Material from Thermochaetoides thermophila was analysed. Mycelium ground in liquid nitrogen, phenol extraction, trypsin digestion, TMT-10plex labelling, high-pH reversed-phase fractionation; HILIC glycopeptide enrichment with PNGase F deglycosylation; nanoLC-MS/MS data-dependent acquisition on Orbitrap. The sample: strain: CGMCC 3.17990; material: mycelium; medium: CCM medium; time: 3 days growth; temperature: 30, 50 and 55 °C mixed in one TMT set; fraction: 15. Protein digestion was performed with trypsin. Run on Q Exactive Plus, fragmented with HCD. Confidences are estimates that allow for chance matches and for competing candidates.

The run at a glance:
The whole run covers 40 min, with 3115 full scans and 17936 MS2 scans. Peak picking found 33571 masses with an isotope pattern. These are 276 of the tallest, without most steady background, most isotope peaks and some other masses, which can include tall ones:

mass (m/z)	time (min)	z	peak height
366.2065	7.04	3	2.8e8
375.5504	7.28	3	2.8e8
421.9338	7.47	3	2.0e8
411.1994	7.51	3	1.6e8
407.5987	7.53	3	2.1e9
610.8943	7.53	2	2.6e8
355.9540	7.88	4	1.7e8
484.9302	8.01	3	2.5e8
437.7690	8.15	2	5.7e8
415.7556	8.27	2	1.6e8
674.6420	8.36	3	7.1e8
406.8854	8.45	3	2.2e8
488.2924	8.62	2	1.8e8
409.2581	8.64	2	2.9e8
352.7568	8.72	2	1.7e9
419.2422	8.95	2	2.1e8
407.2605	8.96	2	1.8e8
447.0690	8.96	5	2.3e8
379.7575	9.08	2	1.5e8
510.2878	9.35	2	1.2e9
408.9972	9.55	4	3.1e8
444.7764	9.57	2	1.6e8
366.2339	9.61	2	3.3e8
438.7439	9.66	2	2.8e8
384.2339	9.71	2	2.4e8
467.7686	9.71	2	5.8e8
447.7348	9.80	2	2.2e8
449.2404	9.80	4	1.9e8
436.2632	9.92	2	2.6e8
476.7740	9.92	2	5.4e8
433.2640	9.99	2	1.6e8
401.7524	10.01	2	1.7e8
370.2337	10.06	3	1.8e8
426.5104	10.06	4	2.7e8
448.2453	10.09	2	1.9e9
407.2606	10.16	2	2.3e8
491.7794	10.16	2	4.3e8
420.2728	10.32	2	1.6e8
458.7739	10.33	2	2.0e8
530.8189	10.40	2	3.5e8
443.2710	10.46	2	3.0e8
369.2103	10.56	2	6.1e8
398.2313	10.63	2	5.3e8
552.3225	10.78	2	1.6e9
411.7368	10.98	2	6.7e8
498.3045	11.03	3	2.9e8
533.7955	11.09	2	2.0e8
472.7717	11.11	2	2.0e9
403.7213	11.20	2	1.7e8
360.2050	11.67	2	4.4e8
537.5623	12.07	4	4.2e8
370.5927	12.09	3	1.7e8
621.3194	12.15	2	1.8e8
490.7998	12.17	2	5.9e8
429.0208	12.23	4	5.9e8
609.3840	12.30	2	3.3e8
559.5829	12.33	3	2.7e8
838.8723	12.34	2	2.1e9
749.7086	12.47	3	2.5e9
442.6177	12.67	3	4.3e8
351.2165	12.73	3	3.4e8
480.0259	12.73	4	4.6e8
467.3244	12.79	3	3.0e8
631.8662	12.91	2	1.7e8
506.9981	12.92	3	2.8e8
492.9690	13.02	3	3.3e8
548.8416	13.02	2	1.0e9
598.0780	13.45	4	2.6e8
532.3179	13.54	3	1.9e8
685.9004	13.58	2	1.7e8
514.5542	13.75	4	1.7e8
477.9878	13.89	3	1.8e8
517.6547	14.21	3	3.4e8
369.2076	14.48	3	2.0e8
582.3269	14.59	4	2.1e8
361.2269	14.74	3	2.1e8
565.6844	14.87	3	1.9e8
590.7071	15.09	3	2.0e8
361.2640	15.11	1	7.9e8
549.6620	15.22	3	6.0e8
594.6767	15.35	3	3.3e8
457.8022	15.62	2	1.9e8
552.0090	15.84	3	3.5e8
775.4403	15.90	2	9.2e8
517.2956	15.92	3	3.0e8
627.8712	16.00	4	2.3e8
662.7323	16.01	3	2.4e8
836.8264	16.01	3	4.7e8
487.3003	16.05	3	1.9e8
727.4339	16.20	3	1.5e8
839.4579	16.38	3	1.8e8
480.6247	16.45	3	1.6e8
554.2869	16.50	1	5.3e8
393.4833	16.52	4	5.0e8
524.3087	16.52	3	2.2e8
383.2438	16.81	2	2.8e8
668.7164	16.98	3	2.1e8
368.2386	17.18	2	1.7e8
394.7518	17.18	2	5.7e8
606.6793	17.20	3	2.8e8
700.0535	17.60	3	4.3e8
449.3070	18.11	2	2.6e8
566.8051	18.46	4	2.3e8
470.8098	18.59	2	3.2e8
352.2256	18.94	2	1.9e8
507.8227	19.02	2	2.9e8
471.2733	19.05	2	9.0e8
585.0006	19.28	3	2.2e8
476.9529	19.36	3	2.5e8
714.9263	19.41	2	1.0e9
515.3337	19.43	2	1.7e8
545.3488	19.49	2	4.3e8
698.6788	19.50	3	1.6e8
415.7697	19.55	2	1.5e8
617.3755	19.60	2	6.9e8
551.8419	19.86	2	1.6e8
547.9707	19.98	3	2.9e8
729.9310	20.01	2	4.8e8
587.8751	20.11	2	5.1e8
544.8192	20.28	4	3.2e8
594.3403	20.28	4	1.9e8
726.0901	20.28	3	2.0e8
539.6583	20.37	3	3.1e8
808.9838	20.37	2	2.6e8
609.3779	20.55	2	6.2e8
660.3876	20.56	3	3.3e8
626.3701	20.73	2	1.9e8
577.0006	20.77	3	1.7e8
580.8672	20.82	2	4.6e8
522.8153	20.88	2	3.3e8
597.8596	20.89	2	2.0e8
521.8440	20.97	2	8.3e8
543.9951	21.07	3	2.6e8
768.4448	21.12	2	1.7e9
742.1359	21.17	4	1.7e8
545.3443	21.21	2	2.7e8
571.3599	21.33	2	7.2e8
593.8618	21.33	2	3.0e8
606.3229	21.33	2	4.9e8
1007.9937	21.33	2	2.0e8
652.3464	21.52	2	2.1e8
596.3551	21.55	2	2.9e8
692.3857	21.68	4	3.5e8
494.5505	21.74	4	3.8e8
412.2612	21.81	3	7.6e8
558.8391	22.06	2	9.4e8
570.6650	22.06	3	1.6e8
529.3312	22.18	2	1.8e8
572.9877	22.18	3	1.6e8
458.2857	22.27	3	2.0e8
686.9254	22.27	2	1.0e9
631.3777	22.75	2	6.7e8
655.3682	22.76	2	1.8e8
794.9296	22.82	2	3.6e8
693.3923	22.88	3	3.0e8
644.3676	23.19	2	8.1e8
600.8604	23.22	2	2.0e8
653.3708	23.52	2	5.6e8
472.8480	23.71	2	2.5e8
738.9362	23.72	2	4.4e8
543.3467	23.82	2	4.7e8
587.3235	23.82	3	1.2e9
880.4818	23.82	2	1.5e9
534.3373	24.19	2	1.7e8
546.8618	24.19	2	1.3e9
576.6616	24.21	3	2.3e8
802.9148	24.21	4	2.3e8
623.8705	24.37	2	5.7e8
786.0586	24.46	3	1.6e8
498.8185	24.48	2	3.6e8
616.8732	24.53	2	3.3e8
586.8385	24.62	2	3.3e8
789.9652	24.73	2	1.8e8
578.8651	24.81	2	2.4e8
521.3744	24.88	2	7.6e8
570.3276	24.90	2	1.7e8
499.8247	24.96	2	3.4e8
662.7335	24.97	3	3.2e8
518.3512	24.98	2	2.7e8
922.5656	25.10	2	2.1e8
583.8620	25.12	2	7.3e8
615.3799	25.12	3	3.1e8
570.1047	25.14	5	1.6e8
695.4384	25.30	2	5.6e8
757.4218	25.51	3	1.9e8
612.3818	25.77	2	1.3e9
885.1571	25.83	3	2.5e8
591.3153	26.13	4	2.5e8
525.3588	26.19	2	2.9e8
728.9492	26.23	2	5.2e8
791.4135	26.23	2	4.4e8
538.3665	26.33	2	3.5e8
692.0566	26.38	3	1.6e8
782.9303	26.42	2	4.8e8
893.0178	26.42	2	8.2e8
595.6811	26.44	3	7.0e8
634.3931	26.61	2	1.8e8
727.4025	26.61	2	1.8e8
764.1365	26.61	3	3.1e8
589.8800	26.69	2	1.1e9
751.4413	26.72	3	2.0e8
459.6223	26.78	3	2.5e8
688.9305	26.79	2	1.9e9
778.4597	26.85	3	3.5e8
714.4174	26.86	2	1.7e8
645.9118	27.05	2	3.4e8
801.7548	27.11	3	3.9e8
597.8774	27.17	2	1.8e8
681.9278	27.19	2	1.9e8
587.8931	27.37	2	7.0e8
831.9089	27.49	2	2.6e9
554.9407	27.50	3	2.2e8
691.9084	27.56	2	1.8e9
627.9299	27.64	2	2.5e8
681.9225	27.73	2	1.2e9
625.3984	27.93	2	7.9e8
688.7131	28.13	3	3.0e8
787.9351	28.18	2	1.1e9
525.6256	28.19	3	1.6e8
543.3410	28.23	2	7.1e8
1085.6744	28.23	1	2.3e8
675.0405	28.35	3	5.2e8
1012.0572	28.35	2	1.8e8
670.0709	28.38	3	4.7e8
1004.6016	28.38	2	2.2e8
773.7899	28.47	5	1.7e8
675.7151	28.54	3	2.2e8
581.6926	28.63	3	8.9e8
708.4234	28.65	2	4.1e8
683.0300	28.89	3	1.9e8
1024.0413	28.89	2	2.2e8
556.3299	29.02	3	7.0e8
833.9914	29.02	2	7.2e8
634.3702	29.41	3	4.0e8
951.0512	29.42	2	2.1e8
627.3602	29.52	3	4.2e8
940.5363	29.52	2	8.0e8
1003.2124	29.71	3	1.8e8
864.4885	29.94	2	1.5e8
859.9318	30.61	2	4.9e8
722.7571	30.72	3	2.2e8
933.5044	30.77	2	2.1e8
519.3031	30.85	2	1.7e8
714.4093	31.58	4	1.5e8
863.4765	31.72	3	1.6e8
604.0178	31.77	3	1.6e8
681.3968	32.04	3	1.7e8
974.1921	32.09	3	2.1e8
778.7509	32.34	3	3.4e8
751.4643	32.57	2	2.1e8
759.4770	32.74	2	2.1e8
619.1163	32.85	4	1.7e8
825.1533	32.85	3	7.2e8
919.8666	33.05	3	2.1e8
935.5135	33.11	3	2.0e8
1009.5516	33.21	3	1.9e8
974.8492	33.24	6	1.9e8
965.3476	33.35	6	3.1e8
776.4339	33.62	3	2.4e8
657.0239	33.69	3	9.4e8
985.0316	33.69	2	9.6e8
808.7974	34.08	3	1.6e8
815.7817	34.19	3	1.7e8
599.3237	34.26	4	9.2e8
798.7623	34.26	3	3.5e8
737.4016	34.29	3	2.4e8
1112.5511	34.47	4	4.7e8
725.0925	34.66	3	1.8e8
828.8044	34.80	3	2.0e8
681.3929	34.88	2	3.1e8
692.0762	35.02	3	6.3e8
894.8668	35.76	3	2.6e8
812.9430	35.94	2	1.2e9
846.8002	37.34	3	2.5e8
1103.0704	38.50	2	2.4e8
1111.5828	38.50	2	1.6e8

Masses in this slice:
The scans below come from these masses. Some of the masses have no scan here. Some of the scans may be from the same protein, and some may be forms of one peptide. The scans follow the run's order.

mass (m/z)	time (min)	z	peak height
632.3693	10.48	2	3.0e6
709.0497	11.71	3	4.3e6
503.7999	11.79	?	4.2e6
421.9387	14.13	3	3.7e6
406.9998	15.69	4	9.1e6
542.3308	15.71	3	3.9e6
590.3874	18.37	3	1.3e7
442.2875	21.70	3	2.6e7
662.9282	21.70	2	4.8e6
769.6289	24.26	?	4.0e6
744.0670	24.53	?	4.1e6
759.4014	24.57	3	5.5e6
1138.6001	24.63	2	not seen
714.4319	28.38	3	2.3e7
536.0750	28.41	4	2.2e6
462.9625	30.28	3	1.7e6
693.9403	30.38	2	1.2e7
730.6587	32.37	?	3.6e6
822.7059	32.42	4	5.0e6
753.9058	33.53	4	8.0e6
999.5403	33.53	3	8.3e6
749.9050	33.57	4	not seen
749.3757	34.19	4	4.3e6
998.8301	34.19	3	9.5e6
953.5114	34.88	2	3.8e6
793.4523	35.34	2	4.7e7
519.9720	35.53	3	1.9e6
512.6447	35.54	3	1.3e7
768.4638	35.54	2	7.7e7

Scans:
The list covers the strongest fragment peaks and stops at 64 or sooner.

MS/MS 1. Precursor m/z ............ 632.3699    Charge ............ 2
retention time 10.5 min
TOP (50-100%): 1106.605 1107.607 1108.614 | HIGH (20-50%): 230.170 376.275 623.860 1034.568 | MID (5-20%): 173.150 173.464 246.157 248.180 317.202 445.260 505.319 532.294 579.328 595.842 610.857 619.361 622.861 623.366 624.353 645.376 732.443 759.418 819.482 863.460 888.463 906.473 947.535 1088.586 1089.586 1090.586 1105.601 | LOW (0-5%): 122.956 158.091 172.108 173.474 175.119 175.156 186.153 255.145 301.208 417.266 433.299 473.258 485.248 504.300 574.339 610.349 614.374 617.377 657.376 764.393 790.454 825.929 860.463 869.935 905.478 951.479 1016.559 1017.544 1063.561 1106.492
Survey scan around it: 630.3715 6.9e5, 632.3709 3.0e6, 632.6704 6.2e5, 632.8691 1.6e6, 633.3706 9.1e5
Labelled peaks:
- y1 +K[+229.1629], 376.275
- y2 +E, 505.319
- y3 +N, 619.361
- y4 +L, 732.443
- y5 +S, 819.482
- y6 +Q, 947.535
- b1 +[+229.1629]-S, 317.202
- b2 +Q, 445.260
- b3 +S, 532.294
- b4 +L, 645.376
- b5 +N, 759.418
- b6 +E, 888.463
- a2, 417.266
- a3, 504.300
- a6, 860.463
- precursor-H2O++, 623.366
- precursor-NH3++, 623.860
- cleaved tag, 230.170
Putative IDs:
* [+229.1629]-SQSLNEK[+229.1629] | 99%

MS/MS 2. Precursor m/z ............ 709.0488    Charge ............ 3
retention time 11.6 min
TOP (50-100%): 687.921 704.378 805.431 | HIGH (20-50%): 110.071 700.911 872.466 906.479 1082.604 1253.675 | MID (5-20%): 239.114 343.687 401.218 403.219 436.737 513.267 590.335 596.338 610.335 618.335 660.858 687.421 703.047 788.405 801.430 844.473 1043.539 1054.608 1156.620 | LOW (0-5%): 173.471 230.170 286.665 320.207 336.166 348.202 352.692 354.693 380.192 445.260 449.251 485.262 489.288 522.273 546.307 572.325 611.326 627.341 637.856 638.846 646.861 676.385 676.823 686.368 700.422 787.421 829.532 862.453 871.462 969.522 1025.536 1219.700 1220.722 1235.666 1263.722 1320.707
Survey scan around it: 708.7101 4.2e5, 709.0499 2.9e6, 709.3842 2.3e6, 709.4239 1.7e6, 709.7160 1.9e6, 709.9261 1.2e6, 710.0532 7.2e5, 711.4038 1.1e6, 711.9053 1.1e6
Labelled peaks:
- y6, 611.326
- y7++ +P, 354.693
- y8 +P, 805.431
- y8++, 403.219
- y9 +T, 906.479
- y10 +H, 1043.539
- y10++, 522.273
- y11 +L, 1156.620
- y12 +P, 1253.675
- y12++, 627.341
- b3 +[+229.1629]-TSA, 489.288
- b4 +T, 590.335
- b5 +N, 704.378
- b6 +P, 801.430
- b7 +A, 872.466
- b8 +P, 969.522
- b9 +L, 1082.604
- b10++ +H, 610.335
- b11 +T, 1320.707
- b11++, 660.858
- y8-NH3, 788.405
- y10-H2O, 1025.536
- y10-H2O++, 513.267
- y12-H2O, 1235.666
- y12-H2O++, 618.335
- b4-H2O, 572.325
- b5-H2O, 686.368
- a5, 676.385
- a7, 844.473
- a9, 1054.608
- precursor-H2O+++, 703.047
- int(HT), 239.114
- int(HTP), 336.166
- int(PLH), 348.202
- int(NPAP), 380.192
- int(PLHT), 449.251
- int(PLHTP), 546.307
- immonium H, 110.071
- cleaved tag, 230.170
Putative IDs:
* [+229.1629]-TSATNPAPLHTPPGPNAPR | 99%

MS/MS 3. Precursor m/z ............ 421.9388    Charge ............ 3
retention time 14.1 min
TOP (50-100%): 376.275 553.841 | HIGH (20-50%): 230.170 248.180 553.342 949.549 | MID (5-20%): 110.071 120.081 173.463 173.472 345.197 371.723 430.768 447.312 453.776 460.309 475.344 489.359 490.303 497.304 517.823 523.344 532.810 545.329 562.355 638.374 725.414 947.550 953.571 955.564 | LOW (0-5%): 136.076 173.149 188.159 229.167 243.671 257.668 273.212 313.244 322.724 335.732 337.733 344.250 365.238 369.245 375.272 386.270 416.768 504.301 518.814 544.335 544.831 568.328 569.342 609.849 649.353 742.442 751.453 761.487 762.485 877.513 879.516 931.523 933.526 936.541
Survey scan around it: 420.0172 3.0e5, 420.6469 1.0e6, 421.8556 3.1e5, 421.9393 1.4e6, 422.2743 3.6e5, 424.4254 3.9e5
Labelled peaks: no ion series assigned
Putative IDs: not identified

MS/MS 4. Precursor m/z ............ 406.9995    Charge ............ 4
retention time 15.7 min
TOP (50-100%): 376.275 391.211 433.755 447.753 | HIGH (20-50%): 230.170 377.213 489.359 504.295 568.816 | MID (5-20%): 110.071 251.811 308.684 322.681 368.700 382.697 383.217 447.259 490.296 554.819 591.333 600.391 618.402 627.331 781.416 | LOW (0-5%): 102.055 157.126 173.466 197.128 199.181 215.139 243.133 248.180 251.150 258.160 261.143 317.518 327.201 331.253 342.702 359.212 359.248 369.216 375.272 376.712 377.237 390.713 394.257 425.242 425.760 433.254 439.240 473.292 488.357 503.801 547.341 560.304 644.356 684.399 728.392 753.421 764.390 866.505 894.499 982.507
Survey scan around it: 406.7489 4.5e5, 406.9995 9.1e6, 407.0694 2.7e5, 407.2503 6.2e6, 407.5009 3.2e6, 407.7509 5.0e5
Labelled peaks:
- y1 +K[+229.1629], 376.275
- y2 +L, 489.359
- y3 +E, 618.402
- b1 +[+229.1629]-E, 359.212
- b2++ +R, 258.160
- b3 +E, 644.356
- b3++, 322.681
- b4 +H, 781.416
- b4++, 391.211
- b4+++, 261.143
- b5 +L, 894.499
- b5++, 447.753
- b6++ +L, 504.295
- b7++ +E, 568.816
- y1-NH3, 359.248
- y3-H2O, 600.391
- b3-NH3, 627.331
- b4-NH3, 764.390
- b4-NH3++, 382.697
- b5-NH3++, 439.240
- b7-NH3++, 560.304
- a4, 753.421
- a5, 866.505
- int(LE-CO), 215.139
- int(LE), 243.133
- int(HL), 251.150
- immonium E, 102.055
- immonium H, 110.071
- cleaved tag, 230.170
Putative IDs:
* [+229.1629]-EREHLLELK[+229.1629] | 99%

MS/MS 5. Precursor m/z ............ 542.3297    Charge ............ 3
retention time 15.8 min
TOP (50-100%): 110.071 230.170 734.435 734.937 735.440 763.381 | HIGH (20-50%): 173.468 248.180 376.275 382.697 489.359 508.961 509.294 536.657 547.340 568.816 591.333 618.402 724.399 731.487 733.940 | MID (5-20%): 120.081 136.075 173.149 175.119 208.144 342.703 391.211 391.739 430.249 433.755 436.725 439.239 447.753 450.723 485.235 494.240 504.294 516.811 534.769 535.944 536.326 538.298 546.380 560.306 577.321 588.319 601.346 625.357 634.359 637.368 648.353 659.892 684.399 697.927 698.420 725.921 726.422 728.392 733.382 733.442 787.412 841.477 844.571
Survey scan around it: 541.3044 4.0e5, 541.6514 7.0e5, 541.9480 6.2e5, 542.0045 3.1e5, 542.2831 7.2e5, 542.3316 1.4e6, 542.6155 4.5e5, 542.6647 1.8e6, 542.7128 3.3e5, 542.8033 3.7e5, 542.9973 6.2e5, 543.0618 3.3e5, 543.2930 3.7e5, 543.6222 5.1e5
Same neutral mass as scan 4, in a different charge state and at about the same time. The peaks in common include scan 4's b4++, b5++, b6++, b7++, y1, y2 and y3.
Labelled peaks:
- y1 +K[+229.1629], 376.275
- y2 +L, 489.359
- y3 +E, 618.402
- y4 +L, 731.487
- y5 +L, 844.571
- b4++, 391.211
- b5++ +L, 447.753
- b6++ +L, 504.294
- b7++ +E, 568.816
- b8++ +L, 625.357
- b4-NH3++, 382.697
- b5-NH3++, 439.239
- b7-NH3++, 560.306
- precursor-H2O+++, 536.326
- precursor-NH3+++, 536.657
- immonium H, 110.071
- cleaved tag, 230.170
Putative IDs:
* [+229.1629]-EREHLLELK[+229.1629] | 99%
Probable second peptide in the scan: [+229.1629]-AEFADHSVYVTR, charge 3, m/z 541.95; its peaks: y1 175.119, b2 430.249, y4 538.298, b3 577.321, y5 637.368, b4 648.353, y6 724.399, b5 763.381

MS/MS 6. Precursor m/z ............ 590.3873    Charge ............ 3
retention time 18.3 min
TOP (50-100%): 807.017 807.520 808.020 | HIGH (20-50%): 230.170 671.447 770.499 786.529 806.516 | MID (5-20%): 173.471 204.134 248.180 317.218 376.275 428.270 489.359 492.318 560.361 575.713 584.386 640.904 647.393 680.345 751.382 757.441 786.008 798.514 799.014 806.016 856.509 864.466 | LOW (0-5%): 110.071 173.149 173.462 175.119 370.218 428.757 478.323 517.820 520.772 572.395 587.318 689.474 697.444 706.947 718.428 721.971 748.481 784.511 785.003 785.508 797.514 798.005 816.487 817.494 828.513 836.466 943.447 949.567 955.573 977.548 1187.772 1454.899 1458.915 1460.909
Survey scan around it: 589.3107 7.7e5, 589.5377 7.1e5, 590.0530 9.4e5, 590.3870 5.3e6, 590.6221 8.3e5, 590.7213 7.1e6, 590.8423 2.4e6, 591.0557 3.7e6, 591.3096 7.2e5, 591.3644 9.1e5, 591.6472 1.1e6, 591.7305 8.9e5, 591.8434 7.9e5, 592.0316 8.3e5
Labelled peaks:
- y1 +K[+229.1629], 376.275
- y2 +L, 489.359
- y4 +SL, 689.474
- y5 +P, 786.529
- y6++ +K[+229.1629], 572.395
- y8++ +PT, 671.447
- y9++ +T, 721.971
- b2 +[+229.1629]-PT, 428.270
- b5++ +PTK[+229.1629], 492.318
- b8++ +PSL, 640.904
- b9++ +L, 697.444
- precursor-H2O+++, 584.386
- cleaved tag, 230.170
Putative IDs:
* [+229.1629]-PTPTK[+229.1629]PSLLK[+229.1629] | 99%

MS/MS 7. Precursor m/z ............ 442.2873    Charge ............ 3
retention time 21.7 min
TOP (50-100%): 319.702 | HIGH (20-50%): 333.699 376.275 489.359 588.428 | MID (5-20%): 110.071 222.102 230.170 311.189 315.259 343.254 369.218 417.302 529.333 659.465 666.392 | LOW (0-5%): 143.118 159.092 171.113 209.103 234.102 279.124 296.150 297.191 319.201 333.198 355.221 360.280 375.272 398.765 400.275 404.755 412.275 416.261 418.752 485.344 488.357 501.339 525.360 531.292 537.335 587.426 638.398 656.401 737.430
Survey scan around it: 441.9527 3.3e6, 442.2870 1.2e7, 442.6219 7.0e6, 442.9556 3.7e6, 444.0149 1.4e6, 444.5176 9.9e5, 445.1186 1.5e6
Labelled peaks:
- y1 +K[+229.1629], 376.275
- y2 +I, 489.359
- y3 +V, 588.428
- y4 +A, 659.465
- y5++ +H, 398.765
- b1 +[+229.1629]-I, 343.254
- b2 +W, 529.333
- b3 +H, 666.392
- b3++, 333.699
- b4 +A, 737.430
- b4++, 369.218
- b5++ +V, 418.752
- a1, 315.259
- a2, 501.339
- a3, 638.398
- int(AV-CO), 143.118
- int(AV), 171.113
- int(HA), 209.103
- immonium H, 110.071
- immonium W, 159.092
- cleaved tag, 230.170
Putative IDs:
* [+229.1629]-IWHAVIK[+229.1629] | 99%

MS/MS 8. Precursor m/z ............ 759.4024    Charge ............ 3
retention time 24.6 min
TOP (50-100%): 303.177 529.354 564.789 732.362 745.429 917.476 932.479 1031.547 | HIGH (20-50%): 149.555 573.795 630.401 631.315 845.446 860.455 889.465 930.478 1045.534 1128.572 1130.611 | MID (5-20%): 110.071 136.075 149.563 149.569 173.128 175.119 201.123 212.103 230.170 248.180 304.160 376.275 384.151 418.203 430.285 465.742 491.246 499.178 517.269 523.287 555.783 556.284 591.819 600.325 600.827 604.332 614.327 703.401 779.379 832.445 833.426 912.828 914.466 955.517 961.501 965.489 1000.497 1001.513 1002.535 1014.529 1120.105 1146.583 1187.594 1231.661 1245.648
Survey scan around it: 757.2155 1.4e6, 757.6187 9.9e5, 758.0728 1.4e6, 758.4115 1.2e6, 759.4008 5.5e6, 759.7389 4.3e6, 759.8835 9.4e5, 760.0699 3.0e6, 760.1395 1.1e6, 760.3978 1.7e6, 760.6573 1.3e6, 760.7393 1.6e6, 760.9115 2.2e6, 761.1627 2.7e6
Labelled peaks:
- y1 +R, 175.119
- y2 +Q, 303.177
- y3 +D, 418.203
- y4 +V, 517.269
- y5 +N, 631.315
- y6 +T, 732.362
- y7 +L, 845.446
- y8 +S, 932.479
- y9 +V, 1031.547
- y10 +V, 1130.611
- y11 +T, 1231.661
- b2 +[+229.1629]-SL, 430.285
- b3 +V, 529.354
- b4 +T, 630.401
- b5 +D, 745.429
- b6 +N[+0.9840], 860.455
- b7 +G, 917.476
- b8 +Q, 1045.534
- b9 +T, 1146.583
- b10 +V, 1245.648
- y8-H2O, 914.466
- b9-H2O, 1128.572
- int(VT-CO), 173.128
- int(VT), 201.123
- cleaved tag, 230.170
Putative IDs:
* [+229.1629]-SLVTDN[+0.9840]GQTVVSLTNVDQR | 99%

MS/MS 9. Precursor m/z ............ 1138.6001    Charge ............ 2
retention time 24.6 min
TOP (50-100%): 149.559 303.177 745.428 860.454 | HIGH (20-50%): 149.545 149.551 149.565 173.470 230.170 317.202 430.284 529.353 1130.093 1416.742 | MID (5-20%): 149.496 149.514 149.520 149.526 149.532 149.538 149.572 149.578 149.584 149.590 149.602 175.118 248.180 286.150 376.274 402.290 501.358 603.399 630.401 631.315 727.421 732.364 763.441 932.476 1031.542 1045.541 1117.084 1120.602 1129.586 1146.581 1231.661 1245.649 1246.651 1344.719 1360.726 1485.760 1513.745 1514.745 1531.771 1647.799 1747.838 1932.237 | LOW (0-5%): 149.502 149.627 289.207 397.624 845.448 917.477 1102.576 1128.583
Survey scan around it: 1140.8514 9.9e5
Same neutral mass as scan 8, at another charge and at about the same time. The peaks in common include scan 8's y1, y2, y5, y6, y7, y8, y9 and y11.
Labelled peaks:
- y1 +R, 175.118
- y2 +Q, 303.177
- y5 +NVD, 631.315
- y6 +T, 732.364
- y7 +L, 845.448
- y8 +S, 932.476
- y9 +V, 1031.542
- y11 +TV, 1231.661
- y13 +GQ, 1416.742
- y14 +N[+0.9840], 1531.771
- y16 +TD, 1747.838
- b1 +[+229.1629]-S, 317.202
- b2 +L, 430.284
- b3 +V, 529.353
- b4 +T, 630.401
- b5 +D, 745.428
- b6 +N[+0.9840], 860.454
- b7 +G, 917.477
- b8 +Q, 1045.541
- b9 +T, 1146.581
- b10 +V, 1245.649
- b11 +V, 1344.719
- y2-NH3, 286.150
- y14-H2O, 1513.745
- y14-NH3, 1514.745
- b5-H2O, 727.421
- a1, 289.207
- a2, 402.290
- a3, 501.358
- precursor-H2O++, 1129.586
- precursor-NH3++, 1130.093
- cleaved tag, 230.170
- b10 M+1, 1246.651
Putative IDs:
* [+229.1629]-SLVTDN[+0.9840]GQTVVSLTNVDQR | 99%

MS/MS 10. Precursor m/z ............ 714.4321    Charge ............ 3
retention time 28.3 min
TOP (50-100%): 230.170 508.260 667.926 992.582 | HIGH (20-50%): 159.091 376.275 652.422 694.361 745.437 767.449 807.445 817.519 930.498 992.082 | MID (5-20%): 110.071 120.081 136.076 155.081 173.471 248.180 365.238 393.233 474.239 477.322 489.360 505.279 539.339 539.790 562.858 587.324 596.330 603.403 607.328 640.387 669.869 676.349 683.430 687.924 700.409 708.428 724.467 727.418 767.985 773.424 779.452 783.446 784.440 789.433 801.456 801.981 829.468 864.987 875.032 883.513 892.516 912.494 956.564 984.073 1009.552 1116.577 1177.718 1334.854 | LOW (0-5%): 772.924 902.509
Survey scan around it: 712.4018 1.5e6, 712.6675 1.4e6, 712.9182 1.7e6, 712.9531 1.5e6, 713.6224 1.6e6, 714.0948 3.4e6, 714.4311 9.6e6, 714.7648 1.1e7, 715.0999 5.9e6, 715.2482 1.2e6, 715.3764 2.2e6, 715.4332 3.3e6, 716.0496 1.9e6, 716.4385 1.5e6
Labelled peaks:
- y1 +K[+229.1629], 376.275
- y2 +Y, 539.339
- y3 +L, 652.422
- y4 +D, 767.449
- y5++ +K[+229.1629], 562.858
- y7 +PL, 1334.854
- y7++, 667.926
- y8++ +I, 724.467
- y9++ +S, 767.985
- y10++ +V, 817.519
- y11++ +D, 875.032
- b1 +[+229.1629]-Y, 393.233
- b2 +D, 508.260
- b3 +V, 607.328
- b4 +S, 694.361
- b5 +I, 807.445
- b8++ +PLK[+229.1629], 687.924
- b9++ +D, 745.437
- b10++ +L, 801.981
- b11++ +Y, 883.513
- b4-H2O, 676.349
- b5-H2O, 789.433
- a1, 365.238
- a5, 779.452
- precursor-H2O+++, 708.428
- int(PLK[+229.1629]D), 683.430
- immonium Y, 136.076
- cleaved tag, 230.170
Putative IDs:
* [+229.1629]-YDVSIPLK[+229.1629]DLYK[+229.1629] | 99%

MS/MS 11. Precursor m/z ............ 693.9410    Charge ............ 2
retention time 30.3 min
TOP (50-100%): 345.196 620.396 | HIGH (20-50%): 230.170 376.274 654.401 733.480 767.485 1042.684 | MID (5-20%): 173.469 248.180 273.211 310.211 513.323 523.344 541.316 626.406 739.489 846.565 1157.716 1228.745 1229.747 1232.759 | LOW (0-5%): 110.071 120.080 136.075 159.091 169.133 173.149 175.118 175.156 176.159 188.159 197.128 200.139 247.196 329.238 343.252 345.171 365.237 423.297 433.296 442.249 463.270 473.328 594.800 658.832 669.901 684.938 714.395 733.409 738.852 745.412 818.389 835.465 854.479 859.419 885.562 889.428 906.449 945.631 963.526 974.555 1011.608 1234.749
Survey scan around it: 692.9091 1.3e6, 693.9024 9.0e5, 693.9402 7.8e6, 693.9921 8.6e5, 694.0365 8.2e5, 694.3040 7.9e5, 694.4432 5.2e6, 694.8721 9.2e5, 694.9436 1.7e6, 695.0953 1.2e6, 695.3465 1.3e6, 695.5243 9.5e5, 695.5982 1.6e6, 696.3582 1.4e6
Labelled peaks:
- y1 +K[+229.1629], 376.274
- y2 +F, 523.344
- y3 +P, 620.396
- y4 +L, 733.480
- y5 +L, 846.565
- y6 +V, 945.631
- y7 +P, 1042.684
- b1 +[+229.1629]-D, 345.196
- b2 +P, 442.249
- b3 +V, 541.316
- b4 +L, 654.401
- b5 +L, 767.485
- b7 +PF, 1011.608
- a3, 513.323
- a4, 626.406
- a5, 739.489
- precursor-H2O++, 684.938
- int(PV-CO), 169.133
- int(PV), 197.128
- int(PVL), 310.211
- int(PVLL), 423.297
- immonium F, 120.080
- cleaved tag, 230.170
Putative IDs:
* [+229.1629]-DPVLLPFK[+229.1629] | 99%

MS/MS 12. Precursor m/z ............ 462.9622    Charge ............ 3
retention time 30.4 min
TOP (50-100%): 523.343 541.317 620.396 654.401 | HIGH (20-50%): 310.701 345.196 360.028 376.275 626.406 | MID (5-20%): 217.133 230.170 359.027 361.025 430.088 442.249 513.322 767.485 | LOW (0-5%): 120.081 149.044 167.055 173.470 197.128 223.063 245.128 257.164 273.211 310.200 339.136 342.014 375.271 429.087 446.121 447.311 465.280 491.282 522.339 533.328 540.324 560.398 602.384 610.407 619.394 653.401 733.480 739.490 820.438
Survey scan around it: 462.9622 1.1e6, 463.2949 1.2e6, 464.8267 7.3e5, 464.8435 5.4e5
Same neutral mass as scan 11, in a different charge state and at about the same time. Shared peaks include that scan's b2, b3, b4, b5, y1, y2, y3 and y4.
Labelled peaks:
- y1 +K[+229.1629], 376.275
- y2 +F, 523.343
- y3 +P, 620.396
- y3++, 310.701
- y4 +L, 733.480
- b1 +[+229.1629]-D, 345.196
- b2 +P, 442.249
- b3 +V, 541.317
- b4 +L, 654.401
- b5 +L, 767.485
- y3-H2O, 602.384
- a3, 513.322
- a4, 626.406
- a5, 739.490
- int(PV), 197.128
- int(PF-CO), 217.133
- int(PF), 245.128
- immonium F, 120.081
- cleaved tag, 230.170
Putative IDs:
* [+229.1629]-DPVLLPFK[+229.1629] | 99%

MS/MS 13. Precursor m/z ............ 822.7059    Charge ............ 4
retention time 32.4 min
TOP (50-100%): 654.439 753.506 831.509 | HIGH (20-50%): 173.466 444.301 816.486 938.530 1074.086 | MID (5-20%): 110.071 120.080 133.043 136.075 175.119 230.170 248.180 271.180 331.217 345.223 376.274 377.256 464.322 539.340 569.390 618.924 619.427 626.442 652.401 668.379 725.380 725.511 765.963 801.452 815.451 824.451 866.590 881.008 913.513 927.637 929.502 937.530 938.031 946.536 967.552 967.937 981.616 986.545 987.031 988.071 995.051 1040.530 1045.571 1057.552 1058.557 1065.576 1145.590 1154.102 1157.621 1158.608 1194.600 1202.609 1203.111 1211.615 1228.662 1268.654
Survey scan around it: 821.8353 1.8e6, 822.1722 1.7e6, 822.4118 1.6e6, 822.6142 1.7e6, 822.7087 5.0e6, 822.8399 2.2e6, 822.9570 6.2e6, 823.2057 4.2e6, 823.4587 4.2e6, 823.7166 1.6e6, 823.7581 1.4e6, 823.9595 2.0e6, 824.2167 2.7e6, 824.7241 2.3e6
Labelled peaks:
- y1 +R, 175.119
- y3 +GL, 345.223
- y7, 831.509
- y8 +D, 946.536
- y9++ +K[+229.1629], 652.401
- y11++ +NL, 765.963
- y12++ +T, 816.486
- y13++ +E, 881.008
- y14++ +N, 938.031
- y15++ +N, 995.051
- y16++ +T, 1045.571
- y17++ +G, 1074.086
- y18++ +C[+57.0215], 1154.102
- y19++ +D, 1211.615
- y24+++, 986.545
- b1 +[+229.1629]-T, 331.217
- b2 +L, 444.301
- b4 +PI, 654.439
- b5 +V, 753.506
- b6 +L, 866.590
- b7 +D, 981.616
- y8-NH3, 929.502
- y17-NH3++, 1065.576
- y18-NH3++, 1145.590
- y19-H2O++, 1202.609
- y19-NH3++, 1203.111
- a4, 626.442
- a5, 725.511
- immonium C(cam), 133.043
- immonium Y, 136.075
- cleaved tag, 230.170
- y14++ M+1, 938.530
Putative IDs:
* [+229.1629]-TLPIVLDC[+57.0215]GTNNETNLK[+229.1629]DPLYLGLR | 99%
Probable second peptide in the scan: [+229.1629]-K[+229.1629]LLNPLVAVQNFEYK[+229.1629], charge 3, m/z 821.83; its peaks: y1 376.274, y2 539.340, y3 668.379, y4 815.451, b4 927.637, y6 1057.552

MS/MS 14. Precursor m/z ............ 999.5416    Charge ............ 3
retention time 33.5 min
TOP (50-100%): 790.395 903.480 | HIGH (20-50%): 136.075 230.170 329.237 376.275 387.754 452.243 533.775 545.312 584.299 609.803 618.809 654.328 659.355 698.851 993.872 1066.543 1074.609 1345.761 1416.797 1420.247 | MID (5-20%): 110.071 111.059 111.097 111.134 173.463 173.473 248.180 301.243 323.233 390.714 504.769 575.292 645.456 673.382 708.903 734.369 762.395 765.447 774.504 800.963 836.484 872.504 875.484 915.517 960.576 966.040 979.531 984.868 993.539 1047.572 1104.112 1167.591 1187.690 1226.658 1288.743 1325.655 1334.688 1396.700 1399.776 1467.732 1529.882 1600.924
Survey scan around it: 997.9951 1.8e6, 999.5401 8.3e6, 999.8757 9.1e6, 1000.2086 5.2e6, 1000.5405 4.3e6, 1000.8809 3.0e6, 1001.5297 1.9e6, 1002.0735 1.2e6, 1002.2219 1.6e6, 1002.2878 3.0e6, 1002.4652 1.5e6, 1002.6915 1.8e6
Labelled peaks:
- y1 +K[+229.1629], 376.275
- y3 +IR, 645.456
- y3++, 323.233
- y4 +E, 774.504
- y4++, 387.754
- y7 +NAD, 1074.609
- y8 +L, 1187.690
- y9 +T, 1288.743
- y10 +G, 1345.761
- y10++, 673.382
- y11 +A, 1416.797
- y11++, 708.903
- y12 +L, 1529.882
- y12++, 765.447
- y13 +A, 1600.924
- y13++, 800.963
- y14++ +A, 836.484
- y16++ +SA, 915.517
- y17++ +T, 966.040
- y18++ +Y, 1047.572
- y19++ +I, 1104.112
- y21++ +NM, 1226.658
- y23++ +TD, 1334.688
- b1 +[+229.1629]-V, 329.237
- b3 +TD, 545.312
- b4 +N, 659.355
- b5 +M, 790.395
- b6 +I, 903.480
- b7 +Y, 1066.543
- b8 +T, 1167.591
- b10 +SA, 1325.655
- b11 +A, 1396.700
- b12 +A, 1467.732
- y5-NH3, 872.504
- y11-NH3, 1399.776
- a1, 301.243
- a5, 762.395
- a6, 875.484
- precursor-H2O+++, 993.539
- precursor-NH3+++, 993.872
- immonium Y, 136.075
- cleaved tag, 230.170
Putative IDs:
* [+229.1629]-VTDNMIYTSAAALAGTLNADEIRK[+229.1629] | 99%

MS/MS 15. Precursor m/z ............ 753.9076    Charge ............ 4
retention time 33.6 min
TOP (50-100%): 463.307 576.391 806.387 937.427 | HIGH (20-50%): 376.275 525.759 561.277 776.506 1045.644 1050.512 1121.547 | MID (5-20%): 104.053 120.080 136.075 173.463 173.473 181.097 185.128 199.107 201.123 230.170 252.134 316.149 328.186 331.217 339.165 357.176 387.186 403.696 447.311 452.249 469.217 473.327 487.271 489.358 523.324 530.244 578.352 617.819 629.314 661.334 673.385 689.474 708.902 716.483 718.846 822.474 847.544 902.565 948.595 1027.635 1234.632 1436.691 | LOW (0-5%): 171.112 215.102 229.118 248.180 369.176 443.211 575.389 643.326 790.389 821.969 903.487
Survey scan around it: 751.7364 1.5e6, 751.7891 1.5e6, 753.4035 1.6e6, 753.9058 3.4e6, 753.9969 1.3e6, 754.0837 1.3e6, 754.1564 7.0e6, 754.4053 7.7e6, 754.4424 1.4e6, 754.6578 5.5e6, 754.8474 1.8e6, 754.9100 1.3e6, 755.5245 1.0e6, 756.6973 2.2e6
Against scan 14, this peptide measures about 16.00 Da heavier. Shared peaks include that scan's y1, y10++ and y11++. Shifted by that mass, divided by the ion's charge: that scan's b5 to 806.387, y21++ to 1234.632.
Labelled peaks:
- y1 +K[+229.1629], 376.275
- y10++, 673.385
- y11++ +A, 708.902
- y21++, 1234.632
- b5, 806.387
- immonium M, 104.053
- immonium Y, 136.075
- cleaved tag, 230.170
Putative IDs:
* [+229.1629]-VTDNM[+15.9949]IYTSAAALAGTLNADEIRK[+229.1629] | 60%
* other | 40%

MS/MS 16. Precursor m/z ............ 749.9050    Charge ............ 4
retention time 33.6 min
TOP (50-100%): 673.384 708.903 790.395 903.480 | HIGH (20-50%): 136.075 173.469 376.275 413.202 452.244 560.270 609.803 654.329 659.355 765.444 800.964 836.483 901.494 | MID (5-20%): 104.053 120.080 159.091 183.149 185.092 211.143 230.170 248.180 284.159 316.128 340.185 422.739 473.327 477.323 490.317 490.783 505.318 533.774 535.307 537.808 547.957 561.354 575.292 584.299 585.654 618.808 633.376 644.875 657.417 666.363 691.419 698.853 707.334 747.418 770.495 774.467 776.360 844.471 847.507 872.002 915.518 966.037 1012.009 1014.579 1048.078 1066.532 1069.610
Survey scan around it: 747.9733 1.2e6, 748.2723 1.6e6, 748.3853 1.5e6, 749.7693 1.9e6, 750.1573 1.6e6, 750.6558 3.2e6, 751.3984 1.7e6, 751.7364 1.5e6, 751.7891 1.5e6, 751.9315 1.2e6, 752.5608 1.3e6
Same neutral mass as scan 14, in a different charge state and at about the same time. Shared peaks include scan 14's y1, y10++, y11++, y12++, y13++, y14++, y16++ and y17++.
Labelled peaks:
- y1 +K[+229.1629], 376.275
- y7++, 537.808
- y9++ +TL, 644.875
- y10++ +G, 673.384
- y11++ +A, 708.903
- y12++ +L, 765.444
- y13++ +A, 800.964
- y14++ +A, 836.483
- y15++ +A, 872.002
- y16++ +S, 915.518
- y17++ +T, 966.037
- b4, 659.355
- b5 +M, 790.395
- b6 +I, 903.480
- immonium M, 104.053
- immonium Y, 136.075
- cleaved tag, 230.170
Putative IDs:
* [+229.1629]-VTDNMIYTSAAALAGTLNADEIRK[+229.1629] | 99%

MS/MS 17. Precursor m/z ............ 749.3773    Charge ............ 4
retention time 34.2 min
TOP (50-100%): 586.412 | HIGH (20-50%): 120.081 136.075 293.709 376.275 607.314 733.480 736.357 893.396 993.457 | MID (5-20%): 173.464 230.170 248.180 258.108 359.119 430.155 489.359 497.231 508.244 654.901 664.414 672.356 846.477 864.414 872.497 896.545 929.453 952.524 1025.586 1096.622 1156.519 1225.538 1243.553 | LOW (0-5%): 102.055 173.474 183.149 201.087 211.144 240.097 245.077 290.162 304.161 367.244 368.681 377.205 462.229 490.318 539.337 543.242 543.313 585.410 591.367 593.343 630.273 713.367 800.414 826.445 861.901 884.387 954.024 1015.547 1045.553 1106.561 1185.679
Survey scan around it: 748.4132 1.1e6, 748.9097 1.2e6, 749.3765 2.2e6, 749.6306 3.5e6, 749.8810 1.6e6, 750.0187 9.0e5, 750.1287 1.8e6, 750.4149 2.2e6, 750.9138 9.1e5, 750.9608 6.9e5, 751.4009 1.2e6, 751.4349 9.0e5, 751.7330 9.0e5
Labelled peaks:
- y1 +K[+229.1629], 376.275
- y2 +L, 489.359
- y3 +P, 586.412
- y3++, 293.709
- y4 +F, 733.480
- y4++, 367.244
- y5 +Y, 896.545
- y6 +E, 1025.586
- y7 +A, 1096.622
- b1 +[+229.1629]-M[+15.9949], 377.205
- b2 +M, 508.244
- b3 +V, 607.314
- b4 +E, 736.357
- b5 +Q, 864.414
- b6 +E, 993.457
- b7 +Y, 1156.519
- b8 +S, 1243.553
- b3-CH4SO, 543.313
- b4-CH4SO, 672.356
- b5-CH4SO, 800.414
- b6-CH4SO, 929.453
- b8-H2O, 1225.538
- int(PL-CO), 183.149
- int(AE), 201.087
- int(PL), 211.144
- int(EQ-H2O), 240.097
- int(DE), 245.077
- int(EQ), 258.108
- int(DEN), 359.119
- int(DENA), 430.155
- immonium E, 102.055
- immonium F, 120.081
- immonium Y, 136.075
- cleaved tag, 230.170
Putative IDs:
* [+229.1629]-M[+15.9949]MVEQEYSIDENAIAEYFPLK[+229.1629] | 80%
* [+229.1629]-MM[+15.9949]VEQEYSIDENAIAEYFPLK[+229.1629] | 15%
The fragments leave the site open.

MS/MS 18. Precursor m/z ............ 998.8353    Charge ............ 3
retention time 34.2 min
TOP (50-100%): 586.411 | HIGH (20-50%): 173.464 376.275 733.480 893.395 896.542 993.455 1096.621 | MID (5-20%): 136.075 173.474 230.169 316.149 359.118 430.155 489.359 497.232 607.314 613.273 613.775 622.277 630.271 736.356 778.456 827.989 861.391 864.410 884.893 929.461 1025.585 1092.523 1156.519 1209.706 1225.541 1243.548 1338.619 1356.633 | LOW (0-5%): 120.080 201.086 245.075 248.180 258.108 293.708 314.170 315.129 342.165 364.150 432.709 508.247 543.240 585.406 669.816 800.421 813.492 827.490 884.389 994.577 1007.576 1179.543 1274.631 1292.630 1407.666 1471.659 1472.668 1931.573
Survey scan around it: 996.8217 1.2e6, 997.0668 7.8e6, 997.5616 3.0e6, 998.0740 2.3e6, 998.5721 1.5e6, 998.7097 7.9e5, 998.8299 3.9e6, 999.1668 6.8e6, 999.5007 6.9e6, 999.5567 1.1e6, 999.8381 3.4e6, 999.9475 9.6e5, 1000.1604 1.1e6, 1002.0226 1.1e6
Labelled peaks:
- y1 +K[+229.1629], 376.275
- y2 +L, 489.359
- y3 +P, 586.411
- y3++, 293.708
- y4 +F, 733.480
- y5 +Y, 896.542
- y6 +E, 1025.585
- y7 +A, 1096.621
- y8 +I, 1209.706
- b2 +[+229.1629]-MM[+15.9949], 508.247
- b3 +V, 607.314
- b4 +E, 736.356
- b5 +Q, 864.410
- b6 +E, 993.455
- b7 +Y, 1156.519
- b8 +S, 1243.548
- b9 +I, 1356.633
- b10 +D, 1471.659
- y6-H2O, 1007.576
- b5-CH4SO, 800.421
- b6-CH4SO, 929.461
- b7-CH4SO, 1092.523
- b8-H2O, 1225.541
- b9-CH4SO, 1292.630
- b9-H2O, 1338.619
- b10-CH4SO, 1407.666
- int(AE), 201.086
- int(DE), 245.075
- int(EQ), 258.108
- int(IAE), 314.170
- int(ENA), 315.129
- int(SID), 316.149
- int(DEN), 359.118
- int(AEY), 364.150
- int(DENA), 430.155
- immonium F, 120.080
- immonium Y, 136.075
- cleaved tag, 230.169
- b10 M+1, 1472.668
Putative IDs:
* [+229.1629]-MM[+15.9949]VEQEYSIDENAIAEYFPLK[+229.1629] | 50%
* [+229.1629]-M[+15.9949]MVEQEYSIDENAIAEYFPLK[+229.1629] | 45%
The fragments leave the site open.

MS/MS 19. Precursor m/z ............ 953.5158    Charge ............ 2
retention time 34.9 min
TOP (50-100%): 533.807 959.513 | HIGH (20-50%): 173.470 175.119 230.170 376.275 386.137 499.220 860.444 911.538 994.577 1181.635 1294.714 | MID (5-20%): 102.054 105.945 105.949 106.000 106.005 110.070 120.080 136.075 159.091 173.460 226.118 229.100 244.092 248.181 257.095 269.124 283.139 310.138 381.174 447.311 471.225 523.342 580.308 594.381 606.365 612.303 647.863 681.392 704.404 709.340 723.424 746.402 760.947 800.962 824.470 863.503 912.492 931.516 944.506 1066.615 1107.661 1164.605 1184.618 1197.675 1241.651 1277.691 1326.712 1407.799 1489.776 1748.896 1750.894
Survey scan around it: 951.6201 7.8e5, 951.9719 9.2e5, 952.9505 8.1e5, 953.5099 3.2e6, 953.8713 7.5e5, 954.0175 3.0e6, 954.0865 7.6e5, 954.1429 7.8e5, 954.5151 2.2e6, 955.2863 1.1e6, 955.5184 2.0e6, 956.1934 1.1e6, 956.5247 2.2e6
Labelled peaks: no ion series assigned
Putative IDs: none found

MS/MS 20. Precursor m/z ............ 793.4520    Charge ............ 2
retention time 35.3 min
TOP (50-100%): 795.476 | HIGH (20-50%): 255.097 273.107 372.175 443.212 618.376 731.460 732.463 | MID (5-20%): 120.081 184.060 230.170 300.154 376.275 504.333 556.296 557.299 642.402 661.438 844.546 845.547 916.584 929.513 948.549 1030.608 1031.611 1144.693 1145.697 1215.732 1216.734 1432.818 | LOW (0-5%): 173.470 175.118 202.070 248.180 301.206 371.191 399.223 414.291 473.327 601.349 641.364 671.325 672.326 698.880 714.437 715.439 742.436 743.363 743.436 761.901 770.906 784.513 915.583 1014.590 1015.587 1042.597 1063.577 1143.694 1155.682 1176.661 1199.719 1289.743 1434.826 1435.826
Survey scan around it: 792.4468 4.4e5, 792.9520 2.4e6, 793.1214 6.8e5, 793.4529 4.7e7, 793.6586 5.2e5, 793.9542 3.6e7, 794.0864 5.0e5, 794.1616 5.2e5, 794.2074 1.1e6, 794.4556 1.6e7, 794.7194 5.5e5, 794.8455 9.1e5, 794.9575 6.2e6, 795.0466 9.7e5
Labelled peaks: no ion series assigned
Putative IDs: no confident match

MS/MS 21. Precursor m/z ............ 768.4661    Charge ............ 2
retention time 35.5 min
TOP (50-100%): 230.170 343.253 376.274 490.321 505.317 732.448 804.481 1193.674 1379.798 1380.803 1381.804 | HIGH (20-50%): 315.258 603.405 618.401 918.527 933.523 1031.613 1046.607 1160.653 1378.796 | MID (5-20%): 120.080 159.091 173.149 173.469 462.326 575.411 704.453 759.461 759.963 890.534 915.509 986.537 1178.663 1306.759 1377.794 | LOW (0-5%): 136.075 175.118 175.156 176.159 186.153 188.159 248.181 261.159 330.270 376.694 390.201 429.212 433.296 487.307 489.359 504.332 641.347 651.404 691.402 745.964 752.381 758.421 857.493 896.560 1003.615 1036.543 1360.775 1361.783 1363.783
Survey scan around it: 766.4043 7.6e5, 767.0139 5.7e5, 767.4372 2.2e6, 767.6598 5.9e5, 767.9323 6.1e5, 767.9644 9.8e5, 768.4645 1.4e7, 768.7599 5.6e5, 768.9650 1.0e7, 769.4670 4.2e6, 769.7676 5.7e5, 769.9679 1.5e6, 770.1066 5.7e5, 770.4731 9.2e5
Labelled peaks:
- y1 +K[+229.1629], 376.274
- y2 +E, 505.317
- y3 +I, 618.401
- y4 +W, 804.481
- y5 +E, 933.523
- y6 +L, 1046.607
- y7 +F, 1193.674
- b1 +[+229.1629]-L, 343.253
- b2 +F, 490.321
- b3 +L, 603.405
- b4 +E, 732.448
- b5 +W, 918.527
- b6 +I, 1031.613
- b7 +E, 1160.653
- y2-H2O, 487.307
- y5-H2O, 915.509
- a1, 315.258
- a2, 462.326
- a3, 575.411
- a4, 704.453
- a5, 890.534
- a6, 1003.615
- precursor-H2O++, 759.461
- int(FL), 261.159
- int(FLE), 390.201
- int(LEW), 429.212
- immonium F, 120.080
- immonium W, 159.091
- cleaved tag, 230.170
- precursor-H2O++ M+1, 759.963
Putative IDs:
* [+229.1629]-LFLEWIEK[+229.1629] | 99%

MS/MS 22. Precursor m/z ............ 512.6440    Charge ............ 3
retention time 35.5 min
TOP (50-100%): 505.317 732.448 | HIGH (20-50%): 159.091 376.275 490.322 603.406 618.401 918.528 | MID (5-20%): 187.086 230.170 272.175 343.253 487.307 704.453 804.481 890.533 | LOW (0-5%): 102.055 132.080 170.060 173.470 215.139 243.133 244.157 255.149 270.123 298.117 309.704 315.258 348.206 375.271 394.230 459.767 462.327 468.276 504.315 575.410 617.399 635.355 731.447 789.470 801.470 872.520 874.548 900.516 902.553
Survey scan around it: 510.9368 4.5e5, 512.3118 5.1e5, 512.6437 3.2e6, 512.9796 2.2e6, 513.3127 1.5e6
Same neutral mass as scan 21, at another charge and at about the same time. Recurring here: scan 21's b2, b3, b4, b5, y1, y2, y3 and y4.
Labelled peaks:
- y1 +K[+229.1629], 376.275
- y2 +E, 505.317
- y3 +I, 618.401
- y3++, 309.704
- y4 +W, 804.481
- b1 +[+229.1629]-L, 343.253
- b2 +F, 490.322
- b3 +L, 603.406
- b4 +E, 732.448
- b5 +W, 918.528
- y2-H2O, 487.307
- y2-H2O++, 244.157
- y4-NH3++, 394.230
- b5-H2O, 900.516
- a1, 315.258
- a2, 462.327
- a3, 575.410
- a4, 704.453
- a5, 890.533
- int(LE-CO), 215.139
- int(LE), 243.133
- immonium E, 102.055
- immonium W, 159.091
- cleaved tag, 230.170
Putative IDs:
* [+229.1629]-LFLEWIEK[+229.1629] | 99%

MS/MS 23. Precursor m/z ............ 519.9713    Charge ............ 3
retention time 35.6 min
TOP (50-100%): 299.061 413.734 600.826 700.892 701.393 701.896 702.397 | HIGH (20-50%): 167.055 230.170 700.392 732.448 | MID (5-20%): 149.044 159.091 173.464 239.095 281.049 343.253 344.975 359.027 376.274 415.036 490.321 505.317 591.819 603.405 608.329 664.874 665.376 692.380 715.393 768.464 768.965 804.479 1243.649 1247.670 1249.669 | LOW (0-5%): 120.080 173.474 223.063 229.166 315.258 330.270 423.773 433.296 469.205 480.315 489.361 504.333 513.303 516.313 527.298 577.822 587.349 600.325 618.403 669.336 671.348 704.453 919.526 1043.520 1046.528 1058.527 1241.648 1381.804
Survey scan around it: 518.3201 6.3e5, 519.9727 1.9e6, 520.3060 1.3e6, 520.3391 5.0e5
Against scan 21, the neutral mass is about 21.97 Da heavier. Shared peaks include scan 21's b1, b2, b3, b4 and y1. Moved by the same mass: scan 21's y2 to 527.298.
Labelled peaks:
- y1 +K[+229.1629], 376.274
- y2 +E[+21.9819], 527.298
- y4++ +WI, 413.734
- y7++ +FLE, 608.329
- b1 +[+229.1629]-L, 343.253
- b2 +F, 490.321
- b3 +L, 603.405
- b4 +E, 732.448
- a1, 315.258
- a4, 704.453
- immonium F, 120.080
- immonium W, 159.091
- cleaved tag, 230.170
Putative IDs:
* [+229.1629]-LFLEWIEK[+229.1629] with a sodium ion in place of a proton (+21.982 Da); the site is not settled | 90%

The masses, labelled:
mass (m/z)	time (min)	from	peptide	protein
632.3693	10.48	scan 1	[+229.1629]-SQSLNEK[+229.1629]	Protein CASP (G0SGX5)
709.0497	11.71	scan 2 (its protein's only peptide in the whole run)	[+229.1629]-TSATNPAPLHTPPGPNAPR	Glc8 protein (G0SD23) (rests on one peptide)
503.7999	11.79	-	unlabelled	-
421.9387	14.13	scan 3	unlabelled	-
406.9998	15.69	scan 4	[+229.1629]-EREHLLELK[+229.1629]	Metalloendopeptidase-like protein (G0S7K9)
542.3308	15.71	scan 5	[+229.1629]-EREHLLELK[+229.1629]	Metalloendopeptidase-like protein (G0S7K9)
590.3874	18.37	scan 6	[+229.1629]-PTPTK[+229.1629]PSLLK[+229.1629]	Metalloendopeptidase-like protein (G0S7K9)
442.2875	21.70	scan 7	[+229.1629]-IWHAVIK[+229.1629]	37S ribosomal protein S35, mitochondrial (G0S0V6)
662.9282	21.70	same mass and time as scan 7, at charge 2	[+229.1629]-IWHAVIK[+229.1629]	37S ribosomal protein S35, mitochondrial (G0S0V6)
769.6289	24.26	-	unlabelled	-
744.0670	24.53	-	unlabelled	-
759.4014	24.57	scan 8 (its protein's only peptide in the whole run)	[+229.1629]-SLVTDN[+0.9840]GQTVVSLTNVDQR	Uncharacterized protein (G0S0R0) (rests on one peptide)
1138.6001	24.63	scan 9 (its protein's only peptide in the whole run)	[+229.1629]-SLVTDN[+0.9840]GQTVVSLTNVDQR	Uncharacterized protein (G0S0R0) (rests on one peptide)
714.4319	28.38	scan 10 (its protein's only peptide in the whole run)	[+229.1629]-YDVSIPLK[+229.1629]DLYK[+229.1629]	D-2-hydroxyglutarate dehydrogenase, mitochondrial (G0SHF5) (rests on one peptide)
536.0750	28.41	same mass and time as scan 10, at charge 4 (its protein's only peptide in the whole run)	[+229.1629]-YDVSIPLK[+229.1629]DLYK[+229.1629]	D-2-hydroxyglutarate dehydrogenase, mitochondrial (G0SHF5) (rests on one peptide)
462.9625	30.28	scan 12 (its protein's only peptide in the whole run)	[+229.1629]-DPVLLPFK[+229.1629]	1-acyl-sn-glycerol-3-phosphate acyltransferase (G0SHJ0) (rests on one peptide)
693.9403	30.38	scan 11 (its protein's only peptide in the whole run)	[+229.1629]-DPVLLPFK[+229.1629]	1-acyl-sn-glycerol-3-phosphate acyltransferase (G0SHJ0) (rests on one peptide)
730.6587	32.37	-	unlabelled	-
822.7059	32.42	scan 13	[+229.1629]-TLPIVLDC[+57.0215]GTNNETNLK[+229.1629]DPLYLGLR	Malic enzyme-like protein (G0SE23)
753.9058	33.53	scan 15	[+229.1629]-VTDNM[+15.9949]IYTSAAALAGTLNADEIRK[+229.1629] (uncertain)	Malic enzyme-like protein (G0SE23), if the peptide is right
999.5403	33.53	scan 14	[+229.1629]-VTDNMIYTSAAALAGTLNADEIRK[+229.1629]	Malic enzyme-like protein (G0SE23)
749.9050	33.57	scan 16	[+229.1629]-VTDNMIYTSAAALAGTLNADEIRK[+229.1629]	Malic enzyme-like protein (G0SE23)
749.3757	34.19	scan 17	[+229.1629]-M[+15.9949]MVEQEYSIDENAIAEYFPLK[+229.1629] (site uncertain)	Metalloendopeptidase-like protein (G0S7K9)
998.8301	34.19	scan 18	[+229.1629]-MM[+15.9949]VEQEYSIDENAIAEYFPLK[+229.1629] (site uncertain)	Metalloendopeptidase-like protein (G0S7K9)
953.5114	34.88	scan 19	unlabelled	-
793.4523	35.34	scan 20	unlabelled	-
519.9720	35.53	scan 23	[+229.1629]-LFLEWIEK[+229.1629] + a sodium ion in place of a proton (+21.982 Da) (site open)	37S ribosomal protein S35, mitochondrial (G0S0V6)
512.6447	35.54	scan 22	[+229.1629]-LFLEWIEK[+229.1629]	37S ribosomal protein S35, mitochondrial (G0S0V6)
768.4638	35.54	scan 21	[+229.1629]-LFLEWIEK[+229.1629]	37S ribosomal protein S35, mitochondrial (G0S0V6)

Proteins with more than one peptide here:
- Scans 4, 5, 6, 17 and 18: 3 peptides of Metalloendopeptidase-like protein (CTHT_0036690, G0S7K9, Chaetomium thermophilum). These scans cover residues 325-333, 359-379 and 486-495 of its 722 residues.
- Scans 7, 21, 22 and 23: 2 peptides of 37S ribosomal protein S35, mitochondrial (CTHT_0011390, G0S0V6, Chaetomium thermophilum). These scans cover residues 83-90 and 141-147 of its 360 residues.
- Scans 13, 14 and 16: 2 peptides of Malic enzyme-like protein (CTHT_0062150, G0SE23, Chaetomium thermophilum). These scans cover residues 464-488 and 761-784 of its 846 residues. Scan 15 may belong here too.